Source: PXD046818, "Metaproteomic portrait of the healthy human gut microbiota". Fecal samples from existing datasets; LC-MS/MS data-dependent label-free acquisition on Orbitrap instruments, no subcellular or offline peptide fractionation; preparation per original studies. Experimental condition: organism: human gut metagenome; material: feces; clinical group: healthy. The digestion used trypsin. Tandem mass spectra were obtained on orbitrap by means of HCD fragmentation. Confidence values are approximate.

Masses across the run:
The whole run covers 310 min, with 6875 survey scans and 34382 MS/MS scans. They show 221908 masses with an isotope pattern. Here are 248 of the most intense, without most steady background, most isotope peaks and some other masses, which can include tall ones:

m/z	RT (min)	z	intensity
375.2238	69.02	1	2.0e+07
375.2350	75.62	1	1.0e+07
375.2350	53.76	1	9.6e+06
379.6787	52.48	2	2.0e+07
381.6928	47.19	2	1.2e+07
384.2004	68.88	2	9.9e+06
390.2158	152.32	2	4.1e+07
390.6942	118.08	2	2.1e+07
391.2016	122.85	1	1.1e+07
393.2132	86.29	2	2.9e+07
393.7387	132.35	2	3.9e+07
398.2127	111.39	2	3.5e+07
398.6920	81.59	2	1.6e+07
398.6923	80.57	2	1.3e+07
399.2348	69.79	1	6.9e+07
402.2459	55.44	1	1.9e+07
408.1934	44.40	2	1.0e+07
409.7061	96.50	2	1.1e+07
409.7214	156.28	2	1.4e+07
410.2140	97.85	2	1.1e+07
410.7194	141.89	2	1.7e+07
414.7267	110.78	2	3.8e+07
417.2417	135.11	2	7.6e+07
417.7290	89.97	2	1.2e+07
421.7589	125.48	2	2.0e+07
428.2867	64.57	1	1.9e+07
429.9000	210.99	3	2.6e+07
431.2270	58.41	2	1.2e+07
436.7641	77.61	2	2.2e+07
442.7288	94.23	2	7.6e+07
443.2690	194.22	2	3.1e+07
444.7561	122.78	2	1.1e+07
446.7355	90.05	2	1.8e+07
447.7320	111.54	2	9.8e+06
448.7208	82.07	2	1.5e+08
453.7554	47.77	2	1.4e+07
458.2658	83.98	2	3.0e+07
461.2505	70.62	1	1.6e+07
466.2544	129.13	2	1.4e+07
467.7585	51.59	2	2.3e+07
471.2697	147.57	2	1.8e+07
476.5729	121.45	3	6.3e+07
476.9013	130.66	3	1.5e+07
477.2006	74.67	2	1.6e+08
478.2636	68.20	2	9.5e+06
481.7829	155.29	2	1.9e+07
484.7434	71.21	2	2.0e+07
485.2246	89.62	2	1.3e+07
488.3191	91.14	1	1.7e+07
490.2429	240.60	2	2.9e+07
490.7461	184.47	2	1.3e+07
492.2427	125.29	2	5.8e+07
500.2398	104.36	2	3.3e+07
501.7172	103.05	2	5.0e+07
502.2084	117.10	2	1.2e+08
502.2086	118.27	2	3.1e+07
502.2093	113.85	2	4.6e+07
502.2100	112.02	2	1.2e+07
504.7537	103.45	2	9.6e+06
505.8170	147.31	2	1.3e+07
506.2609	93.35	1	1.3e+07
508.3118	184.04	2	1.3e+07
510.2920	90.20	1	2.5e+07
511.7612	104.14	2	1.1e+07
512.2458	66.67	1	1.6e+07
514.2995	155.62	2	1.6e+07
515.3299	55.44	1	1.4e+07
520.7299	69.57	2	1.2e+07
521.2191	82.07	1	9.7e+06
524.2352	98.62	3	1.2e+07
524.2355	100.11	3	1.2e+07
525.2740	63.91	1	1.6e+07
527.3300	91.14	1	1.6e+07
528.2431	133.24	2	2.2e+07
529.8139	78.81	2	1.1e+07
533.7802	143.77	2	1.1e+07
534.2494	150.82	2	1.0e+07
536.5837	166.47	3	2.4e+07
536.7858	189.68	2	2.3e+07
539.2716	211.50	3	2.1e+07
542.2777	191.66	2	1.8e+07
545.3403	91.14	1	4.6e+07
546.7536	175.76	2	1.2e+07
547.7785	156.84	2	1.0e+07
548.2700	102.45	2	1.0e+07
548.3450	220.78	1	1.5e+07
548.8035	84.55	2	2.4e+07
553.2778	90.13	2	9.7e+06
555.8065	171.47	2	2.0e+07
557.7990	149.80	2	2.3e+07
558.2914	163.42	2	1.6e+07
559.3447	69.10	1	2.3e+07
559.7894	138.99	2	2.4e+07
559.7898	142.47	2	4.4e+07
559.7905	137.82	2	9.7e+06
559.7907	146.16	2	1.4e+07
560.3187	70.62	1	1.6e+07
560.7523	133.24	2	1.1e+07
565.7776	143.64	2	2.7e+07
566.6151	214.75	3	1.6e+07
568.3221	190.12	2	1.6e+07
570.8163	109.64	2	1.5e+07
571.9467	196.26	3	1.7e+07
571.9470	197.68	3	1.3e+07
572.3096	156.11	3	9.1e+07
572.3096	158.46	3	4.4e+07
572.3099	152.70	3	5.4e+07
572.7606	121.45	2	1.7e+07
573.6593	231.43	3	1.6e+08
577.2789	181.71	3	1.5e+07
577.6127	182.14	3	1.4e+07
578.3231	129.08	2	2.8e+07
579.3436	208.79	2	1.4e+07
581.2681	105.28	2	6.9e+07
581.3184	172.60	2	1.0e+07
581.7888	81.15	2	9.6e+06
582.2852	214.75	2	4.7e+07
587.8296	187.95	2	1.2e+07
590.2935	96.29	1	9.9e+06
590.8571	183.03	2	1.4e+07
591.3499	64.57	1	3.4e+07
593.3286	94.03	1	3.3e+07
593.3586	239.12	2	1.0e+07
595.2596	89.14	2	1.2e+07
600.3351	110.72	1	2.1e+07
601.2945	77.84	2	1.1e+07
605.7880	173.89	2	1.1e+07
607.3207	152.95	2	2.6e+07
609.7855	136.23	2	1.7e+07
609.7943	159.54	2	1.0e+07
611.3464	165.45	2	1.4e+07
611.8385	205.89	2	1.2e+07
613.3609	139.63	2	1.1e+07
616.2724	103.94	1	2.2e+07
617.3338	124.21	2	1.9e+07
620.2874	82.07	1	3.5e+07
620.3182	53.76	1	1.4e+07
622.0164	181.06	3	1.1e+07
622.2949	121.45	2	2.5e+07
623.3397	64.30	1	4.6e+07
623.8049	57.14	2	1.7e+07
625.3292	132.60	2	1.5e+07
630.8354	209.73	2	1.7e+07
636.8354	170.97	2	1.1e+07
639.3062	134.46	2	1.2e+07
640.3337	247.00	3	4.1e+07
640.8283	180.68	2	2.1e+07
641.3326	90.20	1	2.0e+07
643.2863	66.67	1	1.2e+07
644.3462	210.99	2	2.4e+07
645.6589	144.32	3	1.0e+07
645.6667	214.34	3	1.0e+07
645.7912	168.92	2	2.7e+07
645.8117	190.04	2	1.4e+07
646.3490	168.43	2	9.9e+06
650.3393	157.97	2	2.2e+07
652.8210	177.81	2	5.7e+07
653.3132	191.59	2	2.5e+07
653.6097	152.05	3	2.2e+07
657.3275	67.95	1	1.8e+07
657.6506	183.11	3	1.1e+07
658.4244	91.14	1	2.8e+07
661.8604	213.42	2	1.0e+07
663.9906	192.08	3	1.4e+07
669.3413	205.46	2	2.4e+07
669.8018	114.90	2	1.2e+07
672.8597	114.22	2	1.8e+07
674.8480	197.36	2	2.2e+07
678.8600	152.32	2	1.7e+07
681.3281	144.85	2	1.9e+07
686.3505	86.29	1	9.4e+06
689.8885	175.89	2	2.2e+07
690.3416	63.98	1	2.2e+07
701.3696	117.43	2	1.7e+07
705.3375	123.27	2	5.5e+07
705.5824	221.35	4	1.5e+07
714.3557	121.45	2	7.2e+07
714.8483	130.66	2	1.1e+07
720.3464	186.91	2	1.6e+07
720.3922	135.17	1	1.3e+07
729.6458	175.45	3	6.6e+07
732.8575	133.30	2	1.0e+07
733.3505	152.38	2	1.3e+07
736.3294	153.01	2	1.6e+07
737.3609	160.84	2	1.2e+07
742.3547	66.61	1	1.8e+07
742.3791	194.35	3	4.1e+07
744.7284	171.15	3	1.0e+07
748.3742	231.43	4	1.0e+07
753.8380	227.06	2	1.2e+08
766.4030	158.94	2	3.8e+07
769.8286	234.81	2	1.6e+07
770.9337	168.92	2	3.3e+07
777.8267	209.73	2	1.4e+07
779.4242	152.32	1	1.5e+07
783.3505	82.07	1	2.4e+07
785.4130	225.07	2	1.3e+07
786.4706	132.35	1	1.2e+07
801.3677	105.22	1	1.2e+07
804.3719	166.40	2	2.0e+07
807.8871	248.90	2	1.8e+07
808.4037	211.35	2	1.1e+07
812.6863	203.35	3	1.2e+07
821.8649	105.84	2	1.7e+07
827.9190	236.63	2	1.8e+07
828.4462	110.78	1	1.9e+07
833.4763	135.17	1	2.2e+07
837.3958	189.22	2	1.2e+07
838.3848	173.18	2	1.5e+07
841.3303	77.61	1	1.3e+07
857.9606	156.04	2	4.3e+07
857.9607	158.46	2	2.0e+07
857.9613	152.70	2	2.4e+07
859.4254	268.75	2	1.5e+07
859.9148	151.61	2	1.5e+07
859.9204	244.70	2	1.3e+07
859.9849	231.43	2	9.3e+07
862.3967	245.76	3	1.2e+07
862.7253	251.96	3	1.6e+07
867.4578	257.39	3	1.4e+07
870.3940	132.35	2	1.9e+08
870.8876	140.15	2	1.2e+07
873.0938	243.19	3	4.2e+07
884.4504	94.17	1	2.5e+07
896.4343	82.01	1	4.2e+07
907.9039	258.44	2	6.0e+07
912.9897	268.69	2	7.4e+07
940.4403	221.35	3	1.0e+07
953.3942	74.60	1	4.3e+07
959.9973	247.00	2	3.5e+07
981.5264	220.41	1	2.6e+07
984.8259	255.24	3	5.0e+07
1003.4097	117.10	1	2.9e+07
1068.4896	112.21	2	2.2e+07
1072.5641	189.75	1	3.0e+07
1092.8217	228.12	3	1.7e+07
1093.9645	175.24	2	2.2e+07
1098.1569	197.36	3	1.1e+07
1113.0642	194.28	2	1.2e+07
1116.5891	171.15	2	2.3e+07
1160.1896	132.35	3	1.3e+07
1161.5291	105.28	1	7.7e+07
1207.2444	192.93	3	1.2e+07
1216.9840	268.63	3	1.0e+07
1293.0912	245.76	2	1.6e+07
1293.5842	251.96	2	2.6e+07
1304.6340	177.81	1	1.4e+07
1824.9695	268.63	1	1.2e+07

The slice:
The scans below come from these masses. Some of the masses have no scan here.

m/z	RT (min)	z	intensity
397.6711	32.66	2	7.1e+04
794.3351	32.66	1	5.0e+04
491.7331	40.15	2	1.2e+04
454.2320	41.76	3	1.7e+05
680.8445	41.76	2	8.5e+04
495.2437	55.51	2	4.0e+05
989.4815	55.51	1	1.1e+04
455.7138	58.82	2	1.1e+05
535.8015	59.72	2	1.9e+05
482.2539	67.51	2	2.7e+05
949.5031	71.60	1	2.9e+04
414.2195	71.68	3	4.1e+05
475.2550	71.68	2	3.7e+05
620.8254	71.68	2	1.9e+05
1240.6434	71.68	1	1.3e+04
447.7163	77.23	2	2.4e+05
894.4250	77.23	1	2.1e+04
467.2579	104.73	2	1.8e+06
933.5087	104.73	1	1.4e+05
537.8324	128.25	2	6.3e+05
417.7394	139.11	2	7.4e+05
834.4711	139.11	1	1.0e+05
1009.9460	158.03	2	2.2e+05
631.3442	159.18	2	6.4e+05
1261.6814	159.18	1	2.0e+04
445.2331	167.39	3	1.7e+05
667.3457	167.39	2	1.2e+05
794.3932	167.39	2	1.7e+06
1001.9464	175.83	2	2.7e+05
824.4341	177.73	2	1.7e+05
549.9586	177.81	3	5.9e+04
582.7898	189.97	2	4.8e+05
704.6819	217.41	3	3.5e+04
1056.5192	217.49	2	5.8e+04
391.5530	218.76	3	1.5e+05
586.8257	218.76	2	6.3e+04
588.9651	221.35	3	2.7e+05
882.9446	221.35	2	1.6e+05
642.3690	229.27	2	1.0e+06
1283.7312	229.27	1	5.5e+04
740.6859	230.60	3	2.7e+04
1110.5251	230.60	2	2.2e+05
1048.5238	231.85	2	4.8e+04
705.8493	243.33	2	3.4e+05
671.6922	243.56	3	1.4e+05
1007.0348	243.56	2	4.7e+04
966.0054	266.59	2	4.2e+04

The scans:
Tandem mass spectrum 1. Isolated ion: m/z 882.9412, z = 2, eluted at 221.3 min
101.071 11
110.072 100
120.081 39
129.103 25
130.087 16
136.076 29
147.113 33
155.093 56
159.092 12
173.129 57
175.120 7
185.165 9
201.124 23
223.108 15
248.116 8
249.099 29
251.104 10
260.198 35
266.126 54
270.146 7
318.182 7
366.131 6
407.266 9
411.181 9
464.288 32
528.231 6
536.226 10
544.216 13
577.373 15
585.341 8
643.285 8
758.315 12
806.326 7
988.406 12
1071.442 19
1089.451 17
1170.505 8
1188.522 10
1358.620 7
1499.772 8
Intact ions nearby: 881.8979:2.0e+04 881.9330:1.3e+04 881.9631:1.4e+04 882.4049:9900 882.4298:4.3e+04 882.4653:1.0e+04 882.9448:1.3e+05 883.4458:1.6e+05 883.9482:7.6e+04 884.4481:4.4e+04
What each peak is: 147.113 (y(1) +K); 260.198 (y(2) +L); 407.266 (y(3) +F); 464.288 (y(4) +G); 577.373 (y(5) +I); 1499.772 (y(13)); 266.126 (b(2) +HQ); 544.216 (b(4) +YD); 643.285 (b(5) +V); 758.315 (b(6) +D); 988.406 (b(8) +TE); 1089.451 (b(9) +T); 1188.522 (b(10) +V); 1358.620 (b(12) +IG); 129.103 (y(1)-18); 130.087 (y(1)-17); 248.116 (b(2)-18); 249.099 (b(2)-17); 411.181 (b(3)-18); 1071.442 (b(9)-18); 536.226 (b(9)-18^2); 1170.505 (b(10)-18); 173.129 (internal TV-28); 201.124 (internal TV); 318.182 (internal IGF); 101.071 (Imm-Q); 110.072 (Imm-H); 120.081 (Imm-F); 136.076 (Imm-Y)
Possible identities:
1. HQYDVDTETVIGFLK (confidence 99%)

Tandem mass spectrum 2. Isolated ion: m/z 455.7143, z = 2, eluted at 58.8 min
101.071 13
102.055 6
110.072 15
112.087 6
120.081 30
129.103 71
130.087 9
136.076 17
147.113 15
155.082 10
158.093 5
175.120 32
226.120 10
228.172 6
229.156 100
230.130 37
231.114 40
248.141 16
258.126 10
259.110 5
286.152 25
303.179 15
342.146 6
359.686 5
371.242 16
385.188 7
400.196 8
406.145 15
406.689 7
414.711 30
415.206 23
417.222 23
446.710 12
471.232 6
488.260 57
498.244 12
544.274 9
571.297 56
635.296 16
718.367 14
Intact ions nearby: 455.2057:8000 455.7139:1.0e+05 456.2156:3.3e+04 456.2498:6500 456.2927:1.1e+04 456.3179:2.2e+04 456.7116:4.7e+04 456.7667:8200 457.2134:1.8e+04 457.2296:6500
What each peak is: 175.120 (y(1) +R); 303.179 (y(2) +Q); 417.222 (y(3) +N); 488.260 (y(4) +A); 635.296 (y(5) +M(ox)); 158.093 (y(1)-17); 286.152 (y(2)-17); 400.196 (y(3)-17); 471.232 (y(4)-17); 571.297 (y(5)-64); 718.367 (y(6)-64); 258.126 (b(2)-18); 259.110 (b(2)-17); 406.145 (b(3)-17); 101.071 (a(1)); 248.141 (a(2)); 446.710 (p-18^2); 112.087 (Imm-R-17); 120.081 (Imm-F)
Possible identities:
1. QFM(ox)ANQR (confidence 99%)

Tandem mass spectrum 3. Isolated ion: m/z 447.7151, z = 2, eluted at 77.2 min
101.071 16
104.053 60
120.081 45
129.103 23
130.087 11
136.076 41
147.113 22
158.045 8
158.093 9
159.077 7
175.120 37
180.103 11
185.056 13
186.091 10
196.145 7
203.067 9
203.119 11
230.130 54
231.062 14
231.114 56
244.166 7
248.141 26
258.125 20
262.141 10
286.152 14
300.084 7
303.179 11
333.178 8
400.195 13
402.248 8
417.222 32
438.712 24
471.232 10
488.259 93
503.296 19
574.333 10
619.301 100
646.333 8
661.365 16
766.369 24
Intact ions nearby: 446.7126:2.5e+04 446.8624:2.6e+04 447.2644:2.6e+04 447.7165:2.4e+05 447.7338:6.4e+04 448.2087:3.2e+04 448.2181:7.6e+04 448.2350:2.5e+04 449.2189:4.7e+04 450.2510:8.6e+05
Compared with scan 2, the neutral mass is about 16.00 Da lighter. Shared peaks include scan 2's y(1), y(2), y(3) and y(4). Moved by the same mass: scan 2's y(5) to 619.301.
What each peak is: 175.120 (y(1) +R); 303.179 (y(2) +Q); 417.222 (y(3) +N); 488.259 (y(4) +A); 619.301 (y(5) +M); 766.369 (y(6) +F); 158.093 (y(1)-17); 286.152 (y(2)-17); 400.195 (y(3)-17); 471.232 (y(4)-17); 258.125 (b(2)-18); 101.071 (a(1)); 248.141 (a(2)); 438.712 (p-18^2); 104.053 (Imm-M); 120.081 (Imm-F)
Possible identities:
1. QFMANQR (confidence 99%)

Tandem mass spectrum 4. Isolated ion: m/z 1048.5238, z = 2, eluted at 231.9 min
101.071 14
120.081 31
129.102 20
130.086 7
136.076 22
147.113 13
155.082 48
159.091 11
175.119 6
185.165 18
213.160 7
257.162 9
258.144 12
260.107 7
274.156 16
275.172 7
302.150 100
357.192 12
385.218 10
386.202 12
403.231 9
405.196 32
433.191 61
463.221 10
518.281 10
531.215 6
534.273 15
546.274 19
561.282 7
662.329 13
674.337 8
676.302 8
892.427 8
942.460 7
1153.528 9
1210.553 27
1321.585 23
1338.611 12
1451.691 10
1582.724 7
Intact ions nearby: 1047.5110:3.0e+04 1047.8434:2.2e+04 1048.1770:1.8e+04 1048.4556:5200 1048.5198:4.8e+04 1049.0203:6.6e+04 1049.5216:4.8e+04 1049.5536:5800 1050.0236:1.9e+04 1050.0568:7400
What each peak is: 147.113 (y(1) +K); 275.172 (y(2) +Q); 403.231 (y(3) +Q); 534.273 (y(4) +M); 662.329 (y(5) +Q); 892.427 (y(7) +TE); 1153.528 (y(10) +GGF); 1210.553 (y(11) +G); 1338.611 (y(12) +Q); 1451.691 (y(13) +I); 1582.724 (y(14) +M); 213.160 (b(2) +VI); 129.102 (y(1)-18); 130.086 (y(1)-17); 257.162 (y(2)-18); 258.144 (y(2)-17); 385.218 (y(3)-18); 386.202 (y(3)-17); 1321.585 (y(12)-17); 185.165 (a(2)); 302.150 (internal PGF); 433.191 (internal PGFM); 546.274 (internal PGFMI); 674.337 (internal PGFMIQ); 101.071 (Imm-Q); 120.081 (Imm-F)
Possible identities:
1. VIPGFMIQGGGFTEQMQQK (confidence 99%)

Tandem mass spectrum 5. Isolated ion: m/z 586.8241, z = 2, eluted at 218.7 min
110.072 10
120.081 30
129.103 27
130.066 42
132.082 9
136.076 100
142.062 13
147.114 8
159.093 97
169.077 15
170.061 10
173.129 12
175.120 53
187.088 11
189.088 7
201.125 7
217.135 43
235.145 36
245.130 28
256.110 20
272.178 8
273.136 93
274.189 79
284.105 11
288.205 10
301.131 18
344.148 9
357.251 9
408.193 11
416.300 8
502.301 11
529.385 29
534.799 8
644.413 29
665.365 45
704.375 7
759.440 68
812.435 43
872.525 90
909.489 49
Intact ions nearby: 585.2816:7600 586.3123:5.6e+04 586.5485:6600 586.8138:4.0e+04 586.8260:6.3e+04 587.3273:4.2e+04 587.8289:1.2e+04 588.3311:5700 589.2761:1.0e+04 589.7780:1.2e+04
What each peak is: 175.120 (y(1) +R); 288.205 (y(2) +L); 416.300 (y(3) +K); 529.385 (y(4) +L); 644.413 (y(5) +D); 759.440 (y(6) +D); 872.525 (y(7) +L); 301.131 (b(2) +NW); 284.105 (b(2)-17); 273.136 (a(2)); 344.148 (internal LDD); 159.093 (Imm-W)
Possible identities:
1. NWLDDLKLR (confidence 99%)

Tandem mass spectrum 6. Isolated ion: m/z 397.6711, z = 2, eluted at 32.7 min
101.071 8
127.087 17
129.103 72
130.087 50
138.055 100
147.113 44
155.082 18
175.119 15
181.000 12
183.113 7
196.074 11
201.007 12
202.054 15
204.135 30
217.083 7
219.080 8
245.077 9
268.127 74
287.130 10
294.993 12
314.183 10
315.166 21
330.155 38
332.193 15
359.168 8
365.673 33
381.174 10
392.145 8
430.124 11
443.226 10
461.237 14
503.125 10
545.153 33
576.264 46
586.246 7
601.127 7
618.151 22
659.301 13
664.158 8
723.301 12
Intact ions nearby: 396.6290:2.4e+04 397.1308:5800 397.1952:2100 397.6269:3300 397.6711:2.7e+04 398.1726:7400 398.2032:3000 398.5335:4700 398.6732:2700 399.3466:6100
What each peak is: 147.113 (y(1) +K); 204.135 (y(2) +G); 332.193 (y(3) +Q); 461.237 (y(4) +E); 576.264 (y(5) +D); 723.301 (y(6) +M(ox)); 219.080 (b(2) +AM(ox)); 129.103 (y(1)-18); 130.087 (y(1)-17); 314.183 (y(3)-18); 315.166 (y(3)-17); 443.226 (y(4)-18); 659.301 (y(6)-64); 155.082 (b(2)-64); 365.673 (p-64^2); 101.071 (Imm-Q)
Possible identities:
1. AM(ox)DEQGK (confidence 99%)

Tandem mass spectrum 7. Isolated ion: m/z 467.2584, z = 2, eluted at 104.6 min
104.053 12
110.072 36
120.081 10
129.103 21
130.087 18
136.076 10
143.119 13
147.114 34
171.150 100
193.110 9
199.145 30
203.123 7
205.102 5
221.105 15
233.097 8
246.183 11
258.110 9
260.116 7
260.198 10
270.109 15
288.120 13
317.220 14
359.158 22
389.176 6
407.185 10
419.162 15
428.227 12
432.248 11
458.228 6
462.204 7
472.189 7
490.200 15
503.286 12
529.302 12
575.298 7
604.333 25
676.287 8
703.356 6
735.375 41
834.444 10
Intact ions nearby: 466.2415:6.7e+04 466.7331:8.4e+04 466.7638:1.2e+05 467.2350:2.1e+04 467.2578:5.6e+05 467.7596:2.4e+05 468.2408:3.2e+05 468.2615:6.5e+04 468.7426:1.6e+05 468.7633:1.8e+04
What each peak is: 147.114 (y(1) +K); 246.183 (y(2) +V); 317.220 (y(3) +A); 432.248 (y(4) +D); 503.286 (y(5) +A); 604.333 (y(6) +T); 735.375 (y(7) +M); 834.444 (y(8) +V); 199.145 (b(2) +VV); 129.103 (y(1)-18); 130.087 (y(1)-17); 171.150 (a(2)); 205.102 (internal MT-28); 233.097 (internal MT); 258.110 (internal ADA); 270.109 (internal TAD-18); 288.120 (internal TAD); 359.158 (internal TADA); 419.162 (internal MTAD); 104.053 (Imm-M)
Possible identities:
1. VVMTADAVK (confidence 99%)

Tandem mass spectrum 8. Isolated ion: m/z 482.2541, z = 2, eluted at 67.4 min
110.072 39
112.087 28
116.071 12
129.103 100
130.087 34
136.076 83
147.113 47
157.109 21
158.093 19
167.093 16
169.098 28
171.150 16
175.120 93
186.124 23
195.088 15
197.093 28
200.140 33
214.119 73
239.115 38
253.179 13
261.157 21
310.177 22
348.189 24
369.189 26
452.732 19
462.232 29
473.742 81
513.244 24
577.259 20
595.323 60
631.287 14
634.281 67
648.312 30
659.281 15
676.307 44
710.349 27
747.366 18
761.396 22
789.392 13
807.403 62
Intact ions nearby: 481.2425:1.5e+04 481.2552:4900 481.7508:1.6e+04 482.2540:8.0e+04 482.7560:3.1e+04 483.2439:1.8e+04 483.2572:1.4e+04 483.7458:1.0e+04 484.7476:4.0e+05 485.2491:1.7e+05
What each peak is: 175.120 (y(1) +R); 595.323 (y(5)); 710.349 (y(6) +D); 807.403 (y(7) +P); 369.189 (b(3) +RPD); 513.244 (b(5) +GS); 676.307 (b(6) +Y); 789.392 (b(7) +I); 157.109 (y(1)-18); 158.093 (y(1)-17); 659.281 (b(6)-17); 648.312 (a(6)); 761.396 (a(7)); 473.742 (p-17^2); 112.087 (Imm-R-17); 136.076 (Imm-Y)
Possible identities:
1. RPDGSYIR (confidence 99%)

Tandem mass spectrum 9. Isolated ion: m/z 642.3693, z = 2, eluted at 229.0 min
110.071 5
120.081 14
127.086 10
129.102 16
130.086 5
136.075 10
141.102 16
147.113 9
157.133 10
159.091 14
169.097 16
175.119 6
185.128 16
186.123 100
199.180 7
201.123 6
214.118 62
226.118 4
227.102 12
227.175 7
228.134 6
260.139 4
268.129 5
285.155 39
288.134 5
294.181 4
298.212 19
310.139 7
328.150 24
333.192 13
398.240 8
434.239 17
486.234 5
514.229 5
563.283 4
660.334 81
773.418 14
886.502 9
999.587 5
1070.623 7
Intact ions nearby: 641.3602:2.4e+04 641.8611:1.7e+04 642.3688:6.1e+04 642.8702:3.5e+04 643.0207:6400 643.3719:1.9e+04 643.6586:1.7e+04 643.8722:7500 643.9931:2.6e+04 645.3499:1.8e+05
What each peak is: 147.113 (y(1) +K); 333.192 (y(2) +W); 434.239 (y(3) +T); 563.283 (y(4) +E); 660.334 (y(5) +P); 773.418 (y(6) +I); 886.502 (y(7) +L); 999.587 (y(8) +I); 1070.623 (y(9) +A); 214.118 (b(2) +NV); 285.155 (b(3) +A); 398.240 (b(4) +I); 129.102 (y(1)-18); 130.086 (y(1)-17); 268.129 (b(3)-17); 186.123 (a(2)); 157.133 (internal AI-28); 185.128 (internal AI); 199.180 (internal IL-28); 227.102 (internal PE); 227.175 (internal IL); 260.139 (internal TW-28); 288.134 (internal TW); 298.212 (internal AIL); 310.139 (internal PET-18); 328.150 (internal PET); 514.229 (internal PETW); 159.091 (Imm-W)
Possible identities:
1. NVAILIPETWK (confidence 99%)

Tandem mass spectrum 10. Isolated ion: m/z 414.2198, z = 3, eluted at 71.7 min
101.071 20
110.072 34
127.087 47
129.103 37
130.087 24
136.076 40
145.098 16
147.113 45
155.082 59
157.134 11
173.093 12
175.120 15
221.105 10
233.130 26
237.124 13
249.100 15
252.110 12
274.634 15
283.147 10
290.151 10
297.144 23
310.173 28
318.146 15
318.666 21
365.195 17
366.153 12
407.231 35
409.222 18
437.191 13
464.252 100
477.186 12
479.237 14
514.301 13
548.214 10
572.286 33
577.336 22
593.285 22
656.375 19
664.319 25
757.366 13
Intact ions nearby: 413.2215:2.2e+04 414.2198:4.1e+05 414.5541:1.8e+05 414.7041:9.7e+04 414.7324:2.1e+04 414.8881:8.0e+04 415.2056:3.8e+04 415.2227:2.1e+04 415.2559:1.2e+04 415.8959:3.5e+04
What each peak is: 147.113 (y(1) +K); 407.231 (y(3) +PY); 464.252 (y(4) +G); 577.336 (y(5) +I); 365.195 (b(3) +VQH); 479.237 (b(4) +N); 593.285 (b(5) +N); 297.144 (b(5)^2); 664.319 (b(6) +A); 129.103 (y(1)-18); 130.087 (y(1)-17); 127.087 (internal GP-28); 155.082 (internal GP); 252.110 (internal HN); 318.146 (internal GPY); 366.153 (internal HNN); 437.191 (internal HNNA); 101.071 (Imm-Q); 110.072 (Imm-H); 136.076 (Imm-Y)
Possible identities:
1. VQHNNAIGPYK (confidence 99%)

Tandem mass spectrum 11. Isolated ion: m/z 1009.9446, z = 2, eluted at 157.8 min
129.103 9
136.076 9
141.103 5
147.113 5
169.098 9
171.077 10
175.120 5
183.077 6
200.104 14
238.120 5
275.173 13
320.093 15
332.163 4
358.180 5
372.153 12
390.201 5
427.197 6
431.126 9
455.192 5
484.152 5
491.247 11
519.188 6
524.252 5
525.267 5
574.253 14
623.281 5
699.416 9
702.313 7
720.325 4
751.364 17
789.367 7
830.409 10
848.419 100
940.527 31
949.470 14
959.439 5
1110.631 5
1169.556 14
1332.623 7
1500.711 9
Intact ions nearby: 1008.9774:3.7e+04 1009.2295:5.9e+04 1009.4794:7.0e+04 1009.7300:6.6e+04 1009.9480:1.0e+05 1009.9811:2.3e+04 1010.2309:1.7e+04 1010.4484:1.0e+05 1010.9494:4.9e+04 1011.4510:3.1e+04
What each peak is: 147.113 (y(1) +K); 275.173 (y(3) +GA); 390.201 (y(4) +D); 491.247 (y(5) +T); 751.364 (y(7) +PY); 848.419 (y(8) +P); 949.470 (y(9) +T); 1169.556 (y(11) +GY); 1332.623 (y(12) +Y); 1500.711 (y(14) +PA); 200.104 (b(2) +AQ); 372.153 (b(4) +GD); 519.188 (b(5) +M(ox)); 129.103 (y(1)-18); 830.409 (y(8)-18); 183.077 (b(2)-17); 455.192 (b(5)-64); 623.281 (b(7)-64); 141.103 (internal PA-28); 169.098 (internal PA); 320.093 (internal GDM(ox)); 332.163 (internal PAY); 358.180 (internal PPY); 574.253 (internal PPYTD); 136.076 (Imm-Y)
Possible identities:
1. AQGDM(ox)PAYGYTPPYTDGAK (confidence 99%)

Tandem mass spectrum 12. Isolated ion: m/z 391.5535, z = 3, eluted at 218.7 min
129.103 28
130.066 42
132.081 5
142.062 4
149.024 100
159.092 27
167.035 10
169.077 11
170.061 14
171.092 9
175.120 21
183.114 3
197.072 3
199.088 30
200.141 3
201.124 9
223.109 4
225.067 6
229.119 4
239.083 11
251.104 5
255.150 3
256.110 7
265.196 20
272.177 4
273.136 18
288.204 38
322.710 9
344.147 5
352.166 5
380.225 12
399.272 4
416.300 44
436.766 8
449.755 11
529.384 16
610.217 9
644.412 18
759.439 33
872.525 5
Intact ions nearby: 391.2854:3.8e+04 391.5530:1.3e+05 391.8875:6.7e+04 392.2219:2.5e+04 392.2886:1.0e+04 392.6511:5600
The same neutral mass as scan 5, at another charge and at about the same time. The peaks in common include that scan's y(1), y(2), y(3), y(4), y(5), y(6) and y(7).
What each peak is: 175.120 (y(1) +R); 288.204 (y(2) +L); 416.300 (y(3) +K); 529.384 (y(4) +L); 265.196 (y(4)^2); 644.412 (y(5) +D); 322.710 (y(5)^2); 759.439 (y(6) +D); 380.225 (y(6)^2); 872.525 (y(7) +L); 436.766 (y(7)^2); 399.272 (y(3)-17); 200.141 (y(3)-17^2); 273.136 (a(2)); 201.124 (internal LD-28); 229.119 (internal LD); 344.147 (internal LDD); 159.092 (Imm-W)
Possible identities:
1. NWLDDLKLR (confidence 99%)

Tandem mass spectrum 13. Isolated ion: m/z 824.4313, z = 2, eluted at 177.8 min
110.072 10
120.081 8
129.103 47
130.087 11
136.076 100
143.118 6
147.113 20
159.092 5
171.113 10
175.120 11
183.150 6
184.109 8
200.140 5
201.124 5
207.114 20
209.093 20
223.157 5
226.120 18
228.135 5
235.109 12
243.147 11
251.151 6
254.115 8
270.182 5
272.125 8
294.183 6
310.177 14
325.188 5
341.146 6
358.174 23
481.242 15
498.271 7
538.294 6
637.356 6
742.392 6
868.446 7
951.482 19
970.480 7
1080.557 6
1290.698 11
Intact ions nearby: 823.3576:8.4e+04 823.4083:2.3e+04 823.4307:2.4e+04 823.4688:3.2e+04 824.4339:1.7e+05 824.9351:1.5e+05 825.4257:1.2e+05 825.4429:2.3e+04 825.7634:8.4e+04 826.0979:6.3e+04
What each peak is: 147.113 (y(1) +K); 310.177 (y(2) +Y); 538.294 (y(4) +DL); 637.356 (y(5) +V); 1080.557 (y(9)); 1290.698 (y(11) +PL); 243.147 (b(2) +NK); 358.174 (b(3) +D); 129.103 (y(1)-18); 130.087 (y(1)-17); 226.120 (b(2)-17); 341.146 (b(3)-17); 200.140 (internal LN-28); 201.124 (internal TV); 228.135 (internal LN); 325.188 (internal PLN); 136.076 (Imm-Y)
Possible identities:
1. NKDPLNETVVDLYK (confidence 99%)

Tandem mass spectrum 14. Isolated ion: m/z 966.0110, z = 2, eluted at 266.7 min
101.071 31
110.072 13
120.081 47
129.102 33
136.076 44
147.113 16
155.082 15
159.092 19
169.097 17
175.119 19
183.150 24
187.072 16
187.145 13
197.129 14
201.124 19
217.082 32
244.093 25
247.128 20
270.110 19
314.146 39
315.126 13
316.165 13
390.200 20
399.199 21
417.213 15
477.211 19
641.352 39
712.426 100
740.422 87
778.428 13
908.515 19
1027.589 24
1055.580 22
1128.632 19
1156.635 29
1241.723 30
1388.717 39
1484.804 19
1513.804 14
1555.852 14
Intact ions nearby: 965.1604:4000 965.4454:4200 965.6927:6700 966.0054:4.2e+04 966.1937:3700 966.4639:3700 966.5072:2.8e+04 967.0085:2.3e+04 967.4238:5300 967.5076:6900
What each peak is: 247.128 (y(2) +DI); 641.352 (b(5)); 740.422 (b(6) +V); 908.515 (b(8) +PA); 1055.580 (b(9) +F); 1156.635 (b(10) +T); 712.426 (a(6)); 1027.589 (a(9)); 1128.632 (a(10)); 244.093 (internal GGE); 316.165 (internal PAF); 417.213 (internal PAFT); 101.071 (Imm-Q); 120.081 (Imm-F); 159.092 (Imm-W)
Possible identities:
1. LRGWQVPAFTLGGEATDI (confidence 90%)

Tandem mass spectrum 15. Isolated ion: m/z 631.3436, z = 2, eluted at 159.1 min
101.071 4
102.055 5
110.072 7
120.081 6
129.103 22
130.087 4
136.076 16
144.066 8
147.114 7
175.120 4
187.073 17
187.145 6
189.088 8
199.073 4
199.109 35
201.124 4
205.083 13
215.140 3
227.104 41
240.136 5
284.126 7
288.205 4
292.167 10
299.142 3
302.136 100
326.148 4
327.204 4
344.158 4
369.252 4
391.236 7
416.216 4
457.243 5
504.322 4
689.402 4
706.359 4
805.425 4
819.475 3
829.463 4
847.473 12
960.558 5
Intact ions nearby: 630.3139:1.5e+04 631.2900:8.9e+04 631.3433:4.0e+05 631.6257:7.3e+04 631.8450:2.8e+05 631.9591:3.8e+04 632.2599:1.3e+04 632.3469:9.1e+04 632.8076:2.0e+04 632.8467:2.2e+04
What each peak is: 205.083 (y(2) +EG); 302.136 (y(3) +P); 292.167 (b(2) +YK); 391.236 (b(3) +V); 504.322 (b(4) +L); 689.402 (b(6) +NA); 847.473 (b(8) +SA); 960.558 (b(9) +I); 187.073 (y(2)-18); 284.126 (y(3)-18); 829.463 (b(8)-18); 819.475 (a(8)); 199.109 (internal PE-28); 227.104 (internal PE); 327.204 (internal VLN); 344.158 (internal NASA); 102.055 (Imm-E); 136.076 (Imm-Y)
Possible identities:
1. YKVLNASAIPEG (confidence 99%)

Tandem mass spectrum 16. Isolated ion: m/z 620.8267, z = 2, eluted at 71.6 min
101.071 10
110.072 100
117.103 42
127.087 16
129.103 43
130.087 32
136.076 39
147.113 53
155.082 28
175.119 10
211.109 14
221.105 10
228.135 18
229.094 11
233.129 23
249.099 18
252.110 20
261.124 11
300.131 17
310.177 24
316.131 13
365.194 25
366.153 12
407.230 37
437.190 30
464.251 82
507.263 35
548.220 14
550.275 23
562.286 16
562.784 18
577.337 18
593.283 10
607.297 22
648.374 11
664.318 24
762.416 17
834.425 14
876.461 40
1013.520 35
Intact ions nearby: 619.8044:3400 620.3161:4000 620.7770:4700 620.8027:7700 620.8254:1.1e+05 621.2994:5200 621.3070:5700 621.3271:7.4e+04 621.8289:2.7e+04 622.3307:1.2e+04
Same neutral mass as scan 10, at another charge and at about the same time. The peaks in common include scan 10's b(3), b(5), b(6), y(1), y(3), y(4) and y(5).
What each peak is: 147.113 (y(1) +K); 310.177 (y(2) +Y); 407.230 (y(3) +P); 464.251 (y(4) +G); 577.337 (y(5) +I); 648.374 (y(6) +A); 762.416 (y(7) +N); 876.461 (y(8) +N); 1013.520 (y(9) +H); 507.263 (y(9)^2); 228.135 (b(2) +VQ); 365.194 (b(3) +H); 593.283 (b(5) +NN); 664.318 (b(6) +A); 834.425 (b(8) +IG); 129.103 (y(1)-18); 130.087 (y(1)-17); 562.784 (y(10)-17^2); 211.109 (b(2)-17); 127.087 (internal GP-28); 155.082 (internal GP); 229.094 (internal NN); 233.129 (internal PY-28); 252.110 (internal HN); 261.124 (internal PY); 300.131 (internal NNA); 366.153 (internal HNN); 437.190 (internal HNNA); 101.071 (Imm-Q); 110.072 (Imm-H); 136.076 (Imm-Y)
Possible identities:
1. VQHNNAIGPYK (confidence 99%)

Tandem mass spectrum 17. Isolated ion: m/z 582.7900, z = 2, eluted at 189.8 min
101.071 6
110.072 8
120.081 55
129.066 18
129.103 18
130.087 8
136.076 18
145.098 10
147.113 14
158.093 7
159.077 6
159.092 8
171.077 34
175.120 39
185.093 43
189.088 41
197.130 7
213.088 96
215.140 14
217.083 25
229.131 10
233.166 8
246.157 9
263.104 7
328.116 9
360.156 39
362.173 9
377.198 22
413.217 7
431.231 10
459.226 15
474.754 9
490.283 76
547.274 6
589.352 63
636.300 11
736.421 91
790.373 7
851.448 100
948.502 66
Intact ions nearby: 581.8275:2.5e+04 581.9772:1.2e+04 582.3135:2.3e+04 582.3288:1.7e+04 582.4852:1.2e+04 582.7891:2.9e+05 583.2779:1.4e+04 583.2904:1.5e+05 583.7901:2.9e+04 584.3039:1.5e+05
What each peak is: 175.120 (y(1) +R); 246.157 (y(2) +A); 377.198 (y(3) +M); 490.283 (y(4) +I); 589.352 (y(5) +V); 736.421 (y(6) +F); 851.448 (y(7) +D); 948.502 (y(8) +P); 474.754 (y(8)^2); 217.083 (b(2) +TD); 158.093 (y(1)-17); 229.131 (y(2)-17); 189.088 (a(2)); 185.093 (internal DP-28); 213.088 (internal DP); 263.104 (internal DF); 328.116 (internal DPD); 360.156 (internal PDF); 362.173 (internal DFV); 459.226 (internal PDFV); 120.081 (Imm-F)
Possible identities:
1. TDPDFVIMAR (confidence 99%)

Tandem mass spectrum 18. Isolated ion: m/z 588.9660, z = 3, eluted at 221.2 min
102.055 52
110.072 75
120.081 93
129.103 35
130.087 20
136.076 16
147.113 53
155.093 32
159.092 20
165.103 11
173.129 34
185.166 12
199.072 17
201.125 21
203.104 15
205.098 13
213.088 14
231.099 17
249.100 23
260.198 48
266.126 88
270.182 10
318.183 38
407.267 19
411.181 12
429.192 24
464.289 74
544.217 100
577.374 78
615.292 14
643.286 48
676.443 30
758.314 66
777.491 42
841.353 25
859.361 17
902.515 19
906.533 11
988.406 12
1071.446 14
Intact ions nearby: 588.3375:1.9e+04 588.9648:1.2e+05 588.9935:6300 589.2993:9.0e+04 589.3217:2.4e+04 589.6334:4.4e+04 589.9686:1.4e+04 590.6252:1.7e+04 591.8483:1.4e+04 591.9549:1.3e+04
Same neutral mass as scan 1, in a different charge state and at about the same time. The peaks in common include scan 1's b(5), b(6), b(8), y(1), y(2), y(3), y(4) and y(5).
What each peak is: 147.113 (y(1) +K); 260.198 (y(2) +L); 407.267 (y(3) +F); 464.289 (y(4) +G); 577.374 (y(5) +I); 676.443 (y(6) +V); 777.491 (y(7) +T); 906.533 (y(8) +E); 266.126 (b(2) +HQ); 429.192 (b(3) +Y); 544.217 (b(4) +D); 643.286 (b(5) +V); 758.314 (b(6) +D); 859.361 (b(7) +T); 988.406 (b(8) +E); 129.103 (y(1)-18); 130.087 (y(1)-17); 249.100 (b(2)-17); 411.181 (b(3)-18); 841.353 (b(7)-18); 1071.446 (b(9)-18); 615.292 (a(5)); 173.129 (internal TV-28); 201.125 (internal TV); 203.104 (internal TE-28); 205.098 (internal GF); 213.088 (internal TE-18); 231.099 (internal TE); 270.182 (internal VIG); 318.183 (internal IGF); 102.055 (Imm-E); 110.072 (Imm-H); 120.081 (Imm-F); 136.076 (Imm-Y)
Possible identities:
1. HQYDVDTETVIGFLK (confidence 99%)

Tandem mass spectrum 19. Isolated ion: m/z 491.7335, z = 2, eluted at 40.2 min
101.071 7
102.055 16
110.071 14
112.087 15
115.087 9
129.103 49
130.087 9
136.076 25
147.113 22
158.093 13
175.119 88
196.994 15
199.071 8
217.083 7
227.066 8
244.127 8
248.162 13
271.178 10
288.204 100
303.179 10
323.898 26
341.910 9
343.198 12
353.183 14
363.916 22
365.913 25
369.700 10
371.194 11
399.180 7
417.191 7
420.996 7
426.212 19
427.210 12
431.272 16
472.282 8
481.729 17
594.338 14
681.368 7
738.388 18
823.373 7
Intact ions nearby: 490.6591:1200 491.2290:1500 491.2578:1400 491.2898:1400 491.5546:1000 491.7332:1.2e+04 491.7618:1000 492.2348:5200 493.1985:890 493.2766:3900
What each peak is: 175.119 (y(1) +R); 303.179 (y(2) +Q); 431.272 (y(3) +K); 594.338 (y(4) +Y); 681.368 (y(5) +S); 738.388 (y(6) +G); 369.700 (y(6)^2); 427.210 (y(7)^2 +D); 158.093 (y(1)-17); 227.066 (b(2)-18); 102.055 (a(1)); 217.083 (a(2)); 101.071 (Imm-Q); 112.087 (Imm-R-17); 136.076 (Imm-Y)
Possible identities:
1. EDGSYKQR (confidence 99%)

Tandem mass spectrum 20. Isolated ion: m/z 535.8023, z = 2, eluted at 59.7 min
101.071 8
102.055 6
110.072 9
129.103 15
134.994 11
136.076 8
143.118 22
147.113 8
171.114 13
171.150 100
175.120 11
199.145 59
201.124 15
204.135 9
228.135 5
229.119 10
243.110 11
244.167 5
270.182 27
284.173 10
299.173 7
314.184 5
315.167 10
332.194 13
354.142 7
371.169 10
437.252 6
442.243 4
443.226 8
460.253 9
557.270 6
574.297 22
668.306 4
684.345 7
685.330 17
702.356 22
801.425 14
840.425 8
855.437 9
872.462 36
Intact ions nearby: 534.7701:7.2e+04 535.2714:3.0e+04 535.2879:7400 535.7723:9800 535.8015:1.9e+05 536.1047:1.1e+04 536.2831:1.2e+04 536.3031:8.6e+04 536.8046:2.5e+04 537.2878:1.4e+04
What each peak is: 147.113 (y(1) +K); 204.135 (y(2) +G); 332.194 (y(3) +Q); 460.253 (y(4) +Q); 574.297 (y(5) +N); 702.356 (y(6) +Q); 801.425 (y(7) +V); 872.462 (y(8) +A); 199.145 (b(2) +VV); 270.182 (b(3) +A); 129.103 (y(1)-18); 314.184 (y(3)-18); 315.167 (y(3)-17); 442.243 (y(4)-18); 443.226 (y(4)-17); 557.270 (y(5)-17); 685.330 (y(6)-17); 855.437 (y(8)-17); 171.150 (a(2)); 143.118 (internal VA-28); 171.114 (internal VA); 228.135 (internal VQ); 243.110 (internal QN); 299.173 (internal AVQ); 371.169 (internal QNQ); 101.071 (Imm-Q)
Possible identities:
1. VVAVQNQQGK (confidence 99%)

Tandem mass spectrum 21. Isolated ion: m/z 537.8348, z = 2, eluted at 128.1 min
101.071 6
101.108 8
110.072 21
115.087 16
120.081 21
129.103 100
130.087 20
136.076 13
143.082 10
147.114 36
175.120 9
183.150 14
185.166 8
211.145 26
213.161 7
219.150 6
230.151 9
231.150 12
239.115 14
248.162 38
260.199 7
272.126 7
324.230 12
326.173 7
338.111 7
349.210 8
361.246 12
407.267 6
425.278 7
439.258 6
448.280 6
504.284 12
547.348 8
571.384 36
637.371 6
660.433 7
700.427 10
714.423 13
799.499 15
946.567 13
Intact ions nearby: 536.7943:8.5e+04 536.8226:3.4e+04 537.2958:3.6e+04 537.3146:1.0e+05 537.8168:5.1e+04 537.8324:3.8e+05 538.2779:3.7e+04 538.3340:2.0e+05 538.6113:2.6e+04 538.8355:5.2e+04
What each peak is: 147.114 (y(1) +K); 248.162 (y(2) +T); 361.246 (y(3) +I); 571.384 (y(5) +PL); 700.427 (y(6) +E); 799.499 (y(7) +V); 946.567 (y(8) +F); 504.284 (b(4)); 714.423 (b(6) +PL); 129.103 (y(1)-18); 130.087 (y(1)-17); 230.151 (y(2)-18); 101.108 (a(1)); 183.150 (internal PL-28); 211.145 (internal PL); 324.230 (internal PLI); 326.173 (internal VEP); 425.278 (internal PLIT); 439.258 (internal VEPL); 120.081 (Imm-F)
Possible identities:
1. KFVEPLITK (confidence 99%)

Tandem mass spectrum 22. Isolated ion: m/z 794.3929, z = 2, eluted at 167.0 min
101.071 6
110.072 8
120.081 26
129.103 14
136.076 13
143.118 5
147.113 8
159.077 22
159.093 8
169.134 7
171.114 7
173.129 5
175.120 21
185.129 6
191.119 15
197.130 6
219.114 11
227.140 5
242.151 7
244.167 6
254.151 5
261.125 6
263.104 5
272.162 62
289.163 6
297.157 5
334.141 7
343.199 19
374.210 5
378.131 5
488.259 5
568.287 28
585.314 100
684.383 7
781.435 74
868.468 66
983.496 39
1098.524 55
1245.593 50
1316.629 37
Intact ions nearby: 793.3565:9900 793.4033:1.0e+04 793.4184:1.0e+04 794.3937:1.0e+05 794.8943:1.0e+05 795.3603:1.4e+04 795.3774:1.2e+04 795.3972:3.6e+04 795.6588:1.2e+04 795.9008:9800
What each peak is: 175.120 (y(1) +R); 289.163 (y(2) +N); 488.259 (y(4) +AQ); 585.314 (y(5) +P); 684.383 (y(6) +V); 781.435 (y(7) +P); 868.468 (y(8) +S); 983.496 (y(9) +D); 1098.524 (y(10) +D); 1245.593 (y(11) +F); 1316.629 (y(12) +A); 159.077 (b(2) +TG); 272.162 (b(3) +I); 343.199 (b(4) +A); 568.287 (y(5)-17); 254.151 (b(3)-18); 244.167 (a(3)); 143.118 (internal GI-28); 169.134 (internal PV-28); 171.114 (internal GI); 185.129 (internal IA); 191.119 (internal AF-28); 197.130 (internal PV); 219.114 (internal AF); 242.151 (internal GIA); 263.104 (internal FD); 297.157 (internal PAQ); 334.141 (internal AFD); 378.131 (internal FDD); 101.071 (Imm-Q); 120.081 (Imm-F)
Possible identities:
1. TGIAFDDSPVPAQNR (confidence 99%)

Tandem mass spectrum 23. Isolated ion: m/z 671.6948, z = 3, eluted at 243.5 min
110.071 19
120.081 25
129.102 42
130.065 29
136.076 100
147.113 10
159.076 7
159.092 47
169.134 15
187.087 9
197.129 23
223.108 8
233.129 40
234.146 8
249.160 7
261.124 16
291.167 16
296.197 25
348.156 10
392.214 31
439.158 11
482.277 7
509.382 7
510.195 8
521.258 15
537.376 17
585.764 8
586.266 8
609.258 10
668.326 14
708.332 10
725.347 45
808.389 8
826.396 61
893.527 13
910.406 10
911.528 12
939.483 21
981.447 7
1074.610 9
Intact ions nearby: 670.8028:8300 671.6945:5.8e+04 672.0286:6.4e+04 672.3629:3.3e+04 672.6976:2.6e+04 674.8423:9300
What each peak is: 147.113 (y(1) +K); 234.146 (y(2) +S); 291.167 (y(3) +G); 392.214 (y(4) +T); 521.258 (y(5) +E); 668.326 (y(6) +F); 725.347 (y(7) +G); 826.396 (y(8) +T); 939.483 (y(9) +L); 537.376 (b(5)); 911.528 (b(8) +WTS); 129.102 (y(1)-18); 808.389 (y(8)-18); 893.527 (b(8)-18); 509.382 (a(5)); 159.076 (internal TG); 169.134 (internal PV-28); 197.129 (internal PV); 296.197 (internal PVV); 482.277 (internal PVVW); 120.081 (Imm-F); 136.076 (Imm-Y); 159.092 (Imm-W)
Possible identities:
1. KLPVVWTSYLTGFETGSK (confidence 99%)

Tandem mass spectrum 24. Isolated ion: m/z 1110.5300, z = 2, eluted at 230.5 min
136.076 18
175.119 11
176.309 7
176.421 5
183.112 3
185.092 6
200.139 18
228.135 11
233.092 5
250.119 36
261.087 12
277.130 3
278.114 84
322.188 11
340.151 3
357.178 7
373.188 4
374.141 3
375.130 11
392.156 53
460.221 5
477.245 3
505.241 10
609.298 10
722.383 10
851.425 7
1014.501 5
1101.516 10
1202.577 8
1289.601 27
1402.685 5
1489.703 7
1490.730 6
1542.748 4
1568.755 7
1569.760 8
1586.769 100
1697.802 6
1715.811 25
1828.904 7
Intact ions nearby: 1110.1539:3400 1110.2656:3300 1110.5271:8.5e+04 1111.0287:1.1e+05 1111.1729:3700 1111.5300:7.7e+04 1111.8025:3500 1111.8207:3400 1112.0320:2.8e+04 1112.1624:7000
What each peak is: 175.119 (y(1) +R); 322.188 (y(2) +F); 609.298 (y(5) +GTE); 722.383 (y(6) +I); 851.425 (y(7) +E); 1101.516 (y(9) +SY); 1202.577 (y(10) +T); 1289.601 (y(11) +S); 1402.685 (y(12) +I); 1586.769 (y(14) +PS); 1715.811 (y(15) +E); 1828.904 (y(16) +I); 278.114 (b(2) +NY); 392.156 (b(3) +N); 505.241 (b(4) +I); 1568.755 (y(14)-18); 1697.802 (y(15)-18); 261.087 (b(2)-17); 375.130 (b(3)-17); 250.119 (a(2)); 477.245 (a(4)); 185.092 (internal PS); 200.139 (internal NI-28); 228.135 (internal NI); 357.178 (internal NIE); 136.076 (Imm-Y); 1569.760 (y(14)-18 iso1)
Possible identities:
1. NYNIEPSISTSYEIGTEFR (confidence 99%)

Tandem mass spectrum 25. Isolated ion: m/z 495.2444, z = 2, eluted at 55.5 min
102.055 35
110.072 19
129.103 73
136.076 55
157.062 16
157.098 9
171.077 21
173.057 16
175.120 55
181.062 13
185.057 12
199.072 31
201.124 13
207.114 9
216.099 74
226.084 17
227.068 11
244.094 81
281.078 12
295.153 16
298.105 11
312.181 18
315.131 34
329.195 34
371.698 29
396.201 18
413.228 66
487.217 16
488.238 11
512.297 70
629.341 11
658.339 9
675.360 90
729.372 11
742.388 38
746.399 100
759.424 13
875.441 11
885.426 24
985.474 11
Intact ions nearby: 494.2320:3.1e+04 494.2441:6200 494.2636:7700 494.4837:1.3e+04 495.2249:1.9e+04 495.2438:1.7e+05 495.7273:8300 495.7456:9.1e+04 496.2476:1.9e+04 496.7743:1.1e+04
What each peak is: 175.120 (y(1) +R); 312.181 (y(2) +H); 413.228 (y(3) +T); 512.297 (y(4) +V); 675.360 (y(5) +Y); 746.399 (y(6) +A); 875.441 (y(7) +E); 244.094 (b(2) +NE); 315.131 (b(3) +A); 295.153 (y(2)-17); 396.201 (y(3)-17); 658.339 (y(5)-17); 729.372 (y(6)-17); 226.084 (b(2)-18); 227.068 (b(2)-17); 298.105 (b(3)-17); 216.099 (a(2)); 201.124 (internal VT); 102.055 (Imm-E); 110.072 (Imm-H); 136.076 (Imm-Y)
Possible identities:
1. NEAYVTHR (confidence 99%)

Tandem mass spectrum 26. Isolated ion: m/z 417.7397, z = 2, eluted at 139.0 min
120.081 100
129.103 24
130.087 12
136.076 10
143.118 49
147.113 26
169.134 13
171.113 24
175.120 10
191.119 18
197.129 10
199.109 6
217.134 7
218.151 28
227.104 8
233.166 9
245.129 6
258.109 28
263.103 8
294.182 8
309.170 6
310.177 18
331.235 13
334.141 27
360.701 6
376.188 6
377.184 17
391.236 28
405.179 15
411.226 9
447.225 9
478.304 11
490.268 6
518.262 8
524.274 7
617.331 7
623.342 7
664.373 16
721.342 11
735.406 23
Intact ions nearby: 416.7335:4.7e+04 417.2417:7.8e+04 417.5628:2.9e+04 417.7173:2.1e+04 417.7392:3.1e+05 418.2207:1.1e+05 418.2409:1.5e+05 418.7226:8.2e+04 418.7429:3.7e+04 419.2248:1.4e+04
What each peak is: 147.113 (y(1) +K); 218.151 (y(2) +A); 331.235 (y(3) +L); 478.304 (y(4) +F); 664.373 (y(6) +AD); 735.406 (y(7) +A); 171.113 (b(2) +VA); 617.331 (b(6)); 129.103 (y(1)-18); 130.087 (y(1)-17); 143.118 (a(2)); 258.109 (internal AAD); 263.103 (internal DF); 334.141 (internal ADF); 376.188 (internal DFL); 405.179 (internal AADF); 447.225 (internal ADFL); 120.081 (Imm-F)
Possible identities:
1. VAADFLAK (confidence 99%)

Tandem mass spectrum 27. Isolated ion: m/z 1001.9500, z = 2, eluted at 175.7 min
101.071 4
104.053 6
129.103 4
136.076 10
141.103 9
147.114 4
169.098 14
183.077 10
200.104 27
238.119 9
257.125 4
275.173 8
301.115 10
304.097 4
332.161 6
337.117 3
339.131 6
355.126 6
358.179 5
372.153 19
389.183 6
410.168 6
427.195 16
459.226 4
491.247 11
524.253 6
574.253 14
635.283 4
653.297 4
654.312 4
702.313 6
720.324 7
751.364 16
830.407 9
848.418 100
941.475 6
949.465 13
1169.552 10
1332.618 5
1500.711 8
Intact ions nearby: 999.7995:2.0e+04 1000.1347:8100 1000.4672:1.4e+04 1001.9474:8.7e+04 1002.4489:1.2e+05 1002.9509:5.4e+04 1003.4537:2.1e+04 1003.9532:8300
Relative to scan 11, the neutral mass is about 15.99 Da lighter. Recurring here: scan 11's y(3), y(5), y(7), y(8), y(9), y(11), y(12) and y(14).
What each peak is: 147.114 (y(1) +K); 275.173 (y(3) +GA); 491.247 (y(5) +TD); 654.312 (y(6) +Y); 751.364 (y(7) +P); 848.418 (y(8) +P); 949.465 (y(9) +T); 1169.552 (y(11) +GY); 1332.618 (y(12) +Y); 1500.711 (y(14) +PA); 200.104 (b(2) +AQ); 257.125 (b(3) +G); 372.153 (b(4) +D); 129.103 (y(1)-18); 830.407 (y(8)-18); 183.077 (b(2)-17); 355.126 (b(4)-17); 141.103 (internal PA-28); 169.098 (internal PA); 301.115 (internal QGD); 304.097 (internal GDM); 332.161 (internal PAY); 358.179 (internal PPY); 389.183 (internal PAYG); 459.226 (internal YTPP); 574.253 (internal PPYTD); 653.297 (internal PAYGYT); 101.071 (Imm-Q); 104.053 (Imm-M); 136.076 (Imm-Y)
Possible identities:
1. AQGDMPAYGYTPPYTDGAK (confidence 99%)

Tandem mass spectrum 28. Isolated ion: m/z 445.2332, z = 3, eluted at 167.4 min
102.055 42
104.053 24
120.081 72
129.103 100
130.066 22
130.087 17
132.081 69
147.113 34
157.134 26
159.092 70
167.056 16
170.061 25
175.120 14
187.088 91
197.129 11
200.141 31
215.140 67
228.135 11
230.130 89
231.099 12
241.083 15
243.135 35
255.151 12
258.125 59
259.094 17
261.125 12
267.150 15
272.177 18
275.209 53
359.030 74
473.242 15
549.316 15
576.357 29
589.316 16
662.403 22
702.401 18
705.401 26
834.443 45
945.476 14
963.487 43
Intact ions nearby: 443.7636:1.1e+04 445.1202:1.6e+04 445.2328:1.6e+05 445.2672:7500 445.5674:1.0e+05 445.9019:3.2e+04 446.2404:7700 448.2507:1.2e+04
What each peak is: 147.113 (y(1) +K); 275.209 (y(2) +K); 576.357 (y(5) +MGI); 705.401 (y(6) +E); 834.443 (y(7) +E); 963.487 (y(8) +E); 258.125 (b(2) +AW); 129.103 (y(1)-18); 130.087 (y(1)-17); 945.476 (y(8)-18); 473.242 (y(8)-18^2); 230.130 (a(2)); 102.055 (Imm-E); 104.053 (Imm-M); 159.092 (Imm-W)
Possible identities:
1. AWLEEEMGIKK (confidence 98%)

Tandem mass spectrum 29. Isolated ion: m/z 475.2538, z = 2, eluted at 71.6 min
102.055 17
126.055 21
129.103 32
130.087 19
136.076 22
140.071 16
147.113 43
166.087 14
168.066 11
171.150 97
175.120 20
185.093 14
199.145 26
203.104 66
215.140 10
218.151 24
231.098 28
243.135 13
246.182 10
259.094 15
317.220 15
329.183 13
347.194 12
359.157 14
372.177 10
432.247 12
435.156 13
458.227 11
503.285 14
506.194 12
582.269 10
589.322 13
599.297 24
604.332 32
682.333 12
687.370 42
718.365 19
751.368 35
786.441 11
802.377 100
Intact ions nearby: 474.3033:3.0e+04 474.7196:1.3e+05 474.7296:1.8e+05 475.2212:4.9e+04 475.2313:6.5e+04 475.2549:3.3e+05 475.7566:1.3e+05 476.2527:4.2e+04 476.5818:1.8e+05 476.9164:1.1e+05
Relative to scan 7, this peptide measures about 15.99 Da heavier. The peaks in common include that scan's b(2), y(1), y(2), y(3), y(4), y(5) and y(6). Moved by the same mass: that scan's y(7) to 751.368.
What each peak is: 147.113 (y(1) +K); 246.182 (y(2) +V); 317.220 (y(3) +A); 432.247 (y(4) +D); 503.285 (y(5) +A); 604.332 (y(6) +T); 751.368 (y(7) +M(ox)); 199.145 (b(2) +VV); 129.103 (y(1)-18); 130.087 (y(1)-17); 687.370 (y(7)-64); 786.441 (y(8)-64); 171.150 (a(2)); 359.157 (internal TADA); 435.156 (internal M(ox)TAD)
Possible identities:
1. VVM(ox)TADAVK (confidence 99%)

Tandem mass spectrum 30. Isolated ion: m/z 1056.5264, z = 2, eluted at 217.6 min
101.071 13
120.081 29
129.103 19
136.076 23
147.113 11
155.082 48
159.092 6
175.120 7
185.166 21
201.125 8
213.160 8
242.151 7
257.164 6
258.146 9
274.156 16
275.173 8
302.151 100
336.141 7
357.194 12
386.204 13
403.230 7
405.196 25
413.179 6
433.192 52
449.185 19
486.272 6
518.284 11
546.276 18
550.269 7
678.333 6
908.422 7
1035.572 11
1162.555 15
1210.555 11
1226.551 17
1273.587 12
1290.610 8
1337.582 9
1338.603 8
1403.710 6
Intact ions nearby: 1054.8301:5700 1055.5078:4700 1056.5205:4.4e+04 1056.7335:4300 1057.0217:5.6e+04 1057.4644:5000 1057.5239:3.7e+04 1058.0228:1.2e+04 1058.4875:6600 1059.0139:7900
Compared with scan 4, this peptide measures about 16.01 Da heavier. Recurring here: that scan's b(2), y(1), y(2) and y(3). Moved by the same mass: that scan's y(4) to 550.269, y(5) to 678.333, y(7) to 908.422, y(11) to 1226.551.
What each peak is: 147.113 (y(1) +K); 275.173 (y(2) +Q); 403.230 (y(3) +Q); 550.269 (y(4) +M(ox)); 678.333 (y(5) +Q); 908.422 (y(7) +TE); 1226.551 (y(11)); 213.160 (b(2) +VI); 129.103 (y(1)-18); 257.164 (y(2)-18); 258.146 (y(2)-17); 386.204 (y(3)-17); 486.272 (y(4)-64); 1162.555 (y(11)-64); 1290.610 (y(12)-64); 1337.582 (y(12)-17); 185.166 (a(2)); 302.151 (internal PGF); 336.141 (internal GFM); 433.192 (internal PGFM); 546.276 (internal PGFMI); 101.071 (Imm-Q); 120.081 (Imm-F)
Possible identities:
1. VIPGFMIQGGGFTEQM(ox)QQK (confidence 90%)

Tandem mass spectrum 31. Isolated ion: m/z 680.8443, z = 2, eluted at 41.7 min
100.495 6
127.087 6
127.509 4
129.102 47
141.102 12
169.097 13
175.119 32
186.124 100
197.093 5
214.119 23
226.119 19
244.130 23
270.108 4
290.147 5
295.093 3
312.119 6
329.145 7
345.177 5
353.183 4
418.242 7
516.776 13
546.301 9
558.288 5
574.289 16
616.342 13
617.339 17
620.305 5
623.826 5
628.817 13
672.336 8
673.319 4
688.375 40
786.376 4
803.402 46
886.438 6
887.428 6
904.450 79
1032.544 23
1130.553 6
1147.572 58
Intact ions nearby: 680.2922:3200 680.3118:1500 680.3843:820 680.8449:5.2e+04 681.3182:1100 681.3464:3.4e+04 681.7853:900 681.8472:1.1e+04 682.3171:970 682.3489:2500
What each peak is: 175.119 (y(1) +R); 290.147 (y(2) +D); 418.242 (y(3) +K); 546.301 (y(4) +Q); 617.339 (y(5) +A); 688.375 (y(6) +A); 803.402 (y(7) +D); 904.450 (y(8) +T); 1032.544 (y(9) +K); 516.776 (y(9)^2); 1147.572 (y(10) +D); 574.289 (y(10)^2); 623.826 (y(11)^2 +V); 214.119 (b(2) +NV); 329.145 (b(3) +D); 558.288 (b(5) +KT); 673.319 (b(6) +D); 786.376 (y(7)-17); 886.438 (y(8)-18); 887.428 (y(8)-17); 1130.553 (y(10)-17); 197.093 (b(2)-17); 312.119 (b(3)-17); 186.124 (a(2)); 672.336 (p-17^2); 244.130 (internal DK); 345.177 (internal DKT)
Possible identities:
1. NVDKTDAAQKDR (confidence 99%)

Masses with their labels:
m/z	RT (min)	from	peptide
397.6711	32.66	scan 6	AM(ox)DEQGK
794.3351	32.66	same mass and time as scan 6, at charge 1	AM(ox)DEQGK
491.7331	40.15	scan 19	EDGSYKQR
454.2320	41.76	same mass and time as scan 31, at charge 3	NVDKTDAAQKDR
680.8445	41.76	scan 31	NVDKTDAAQKDR
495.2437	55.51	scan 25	NEAYVTHR
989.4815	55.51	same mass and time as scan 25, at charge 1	NEAYVTHR
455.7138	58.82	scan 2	QFM(ox)ANQR
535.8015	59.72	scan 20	VVAVQNQQGK
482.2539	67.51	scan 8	RPDGSYIR
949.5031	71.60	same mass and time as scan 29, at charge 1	VVM(ox)TADAVK
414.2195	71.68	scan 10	VQHNNAIGPYK
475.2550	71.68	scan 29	VVM(ox)TADAVK
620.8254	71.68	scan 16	VQHNNAIGPYK
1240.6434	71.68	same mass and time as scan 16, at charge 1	VQHNNAIGPYK
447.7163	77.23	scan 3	QFMANQR
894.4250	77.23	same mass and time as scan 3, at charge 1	QFMANQR
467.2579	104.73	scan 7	VVMTADAVK
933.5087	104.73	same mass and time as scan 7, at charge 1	VVMTADAVK
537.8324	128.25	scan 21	KFVEPLITK
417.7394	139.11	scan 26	VAADFLAK
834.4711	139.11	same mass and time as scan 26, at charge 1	VAADFLAK
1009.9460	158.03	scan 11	AQGDM(ox)PAYGYTPPYTDGAK
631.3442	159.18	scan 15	YKVLNASAIPEG
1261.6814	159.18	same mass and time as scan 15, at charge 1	YKVLNASAIPEG
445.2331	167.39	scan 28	AWLEEEMGIKK
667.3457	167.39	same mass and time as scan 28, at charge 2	AWLEEEMGIKK
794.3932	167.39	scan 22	TGIAFDDSPVPAQNR
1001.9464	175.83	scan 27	AQGDMPAYGYTPPYTDGAK
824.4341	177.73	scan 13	NKDPLNETVVDLYK
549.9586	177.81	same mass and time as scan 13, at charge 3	NKDPLNETVVDLYK
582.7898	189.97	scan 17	TDPDFVIMAR
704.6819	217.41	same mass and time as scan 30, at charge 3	VIPGFMIQGGGFTEQM(ox)QQK
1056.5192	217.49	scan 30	VIPGFMIQGGGFTEQM(ox)QQK
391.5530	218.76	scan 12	NWLDDLKLR
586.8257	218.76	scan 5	NWLDDLKLR
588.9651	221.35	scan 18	HQYDVDTETVIGFLK
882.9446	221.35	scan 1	HQYDVDTETVIGFLK
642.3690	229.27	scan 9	NVAILIPETWK
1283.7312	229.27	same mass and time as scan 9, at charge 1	NVAILIPETWK
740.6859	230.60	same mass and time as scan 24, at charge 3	NYNIEPSISTSYEIGTEFR
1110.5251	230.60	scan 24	NYNIEPSISTSYEIGTEFR
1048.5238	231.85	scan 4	VIPGFMIQGGGFTEQMQQK
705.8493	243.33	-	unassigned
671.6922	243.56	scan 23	KLPVVWTSYLTGFETGSK
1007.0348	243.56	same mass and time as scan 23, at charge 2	KLPVVWTSYLTGFETGSK
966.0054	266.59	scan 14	LRGWQVPAFTLGGEATDI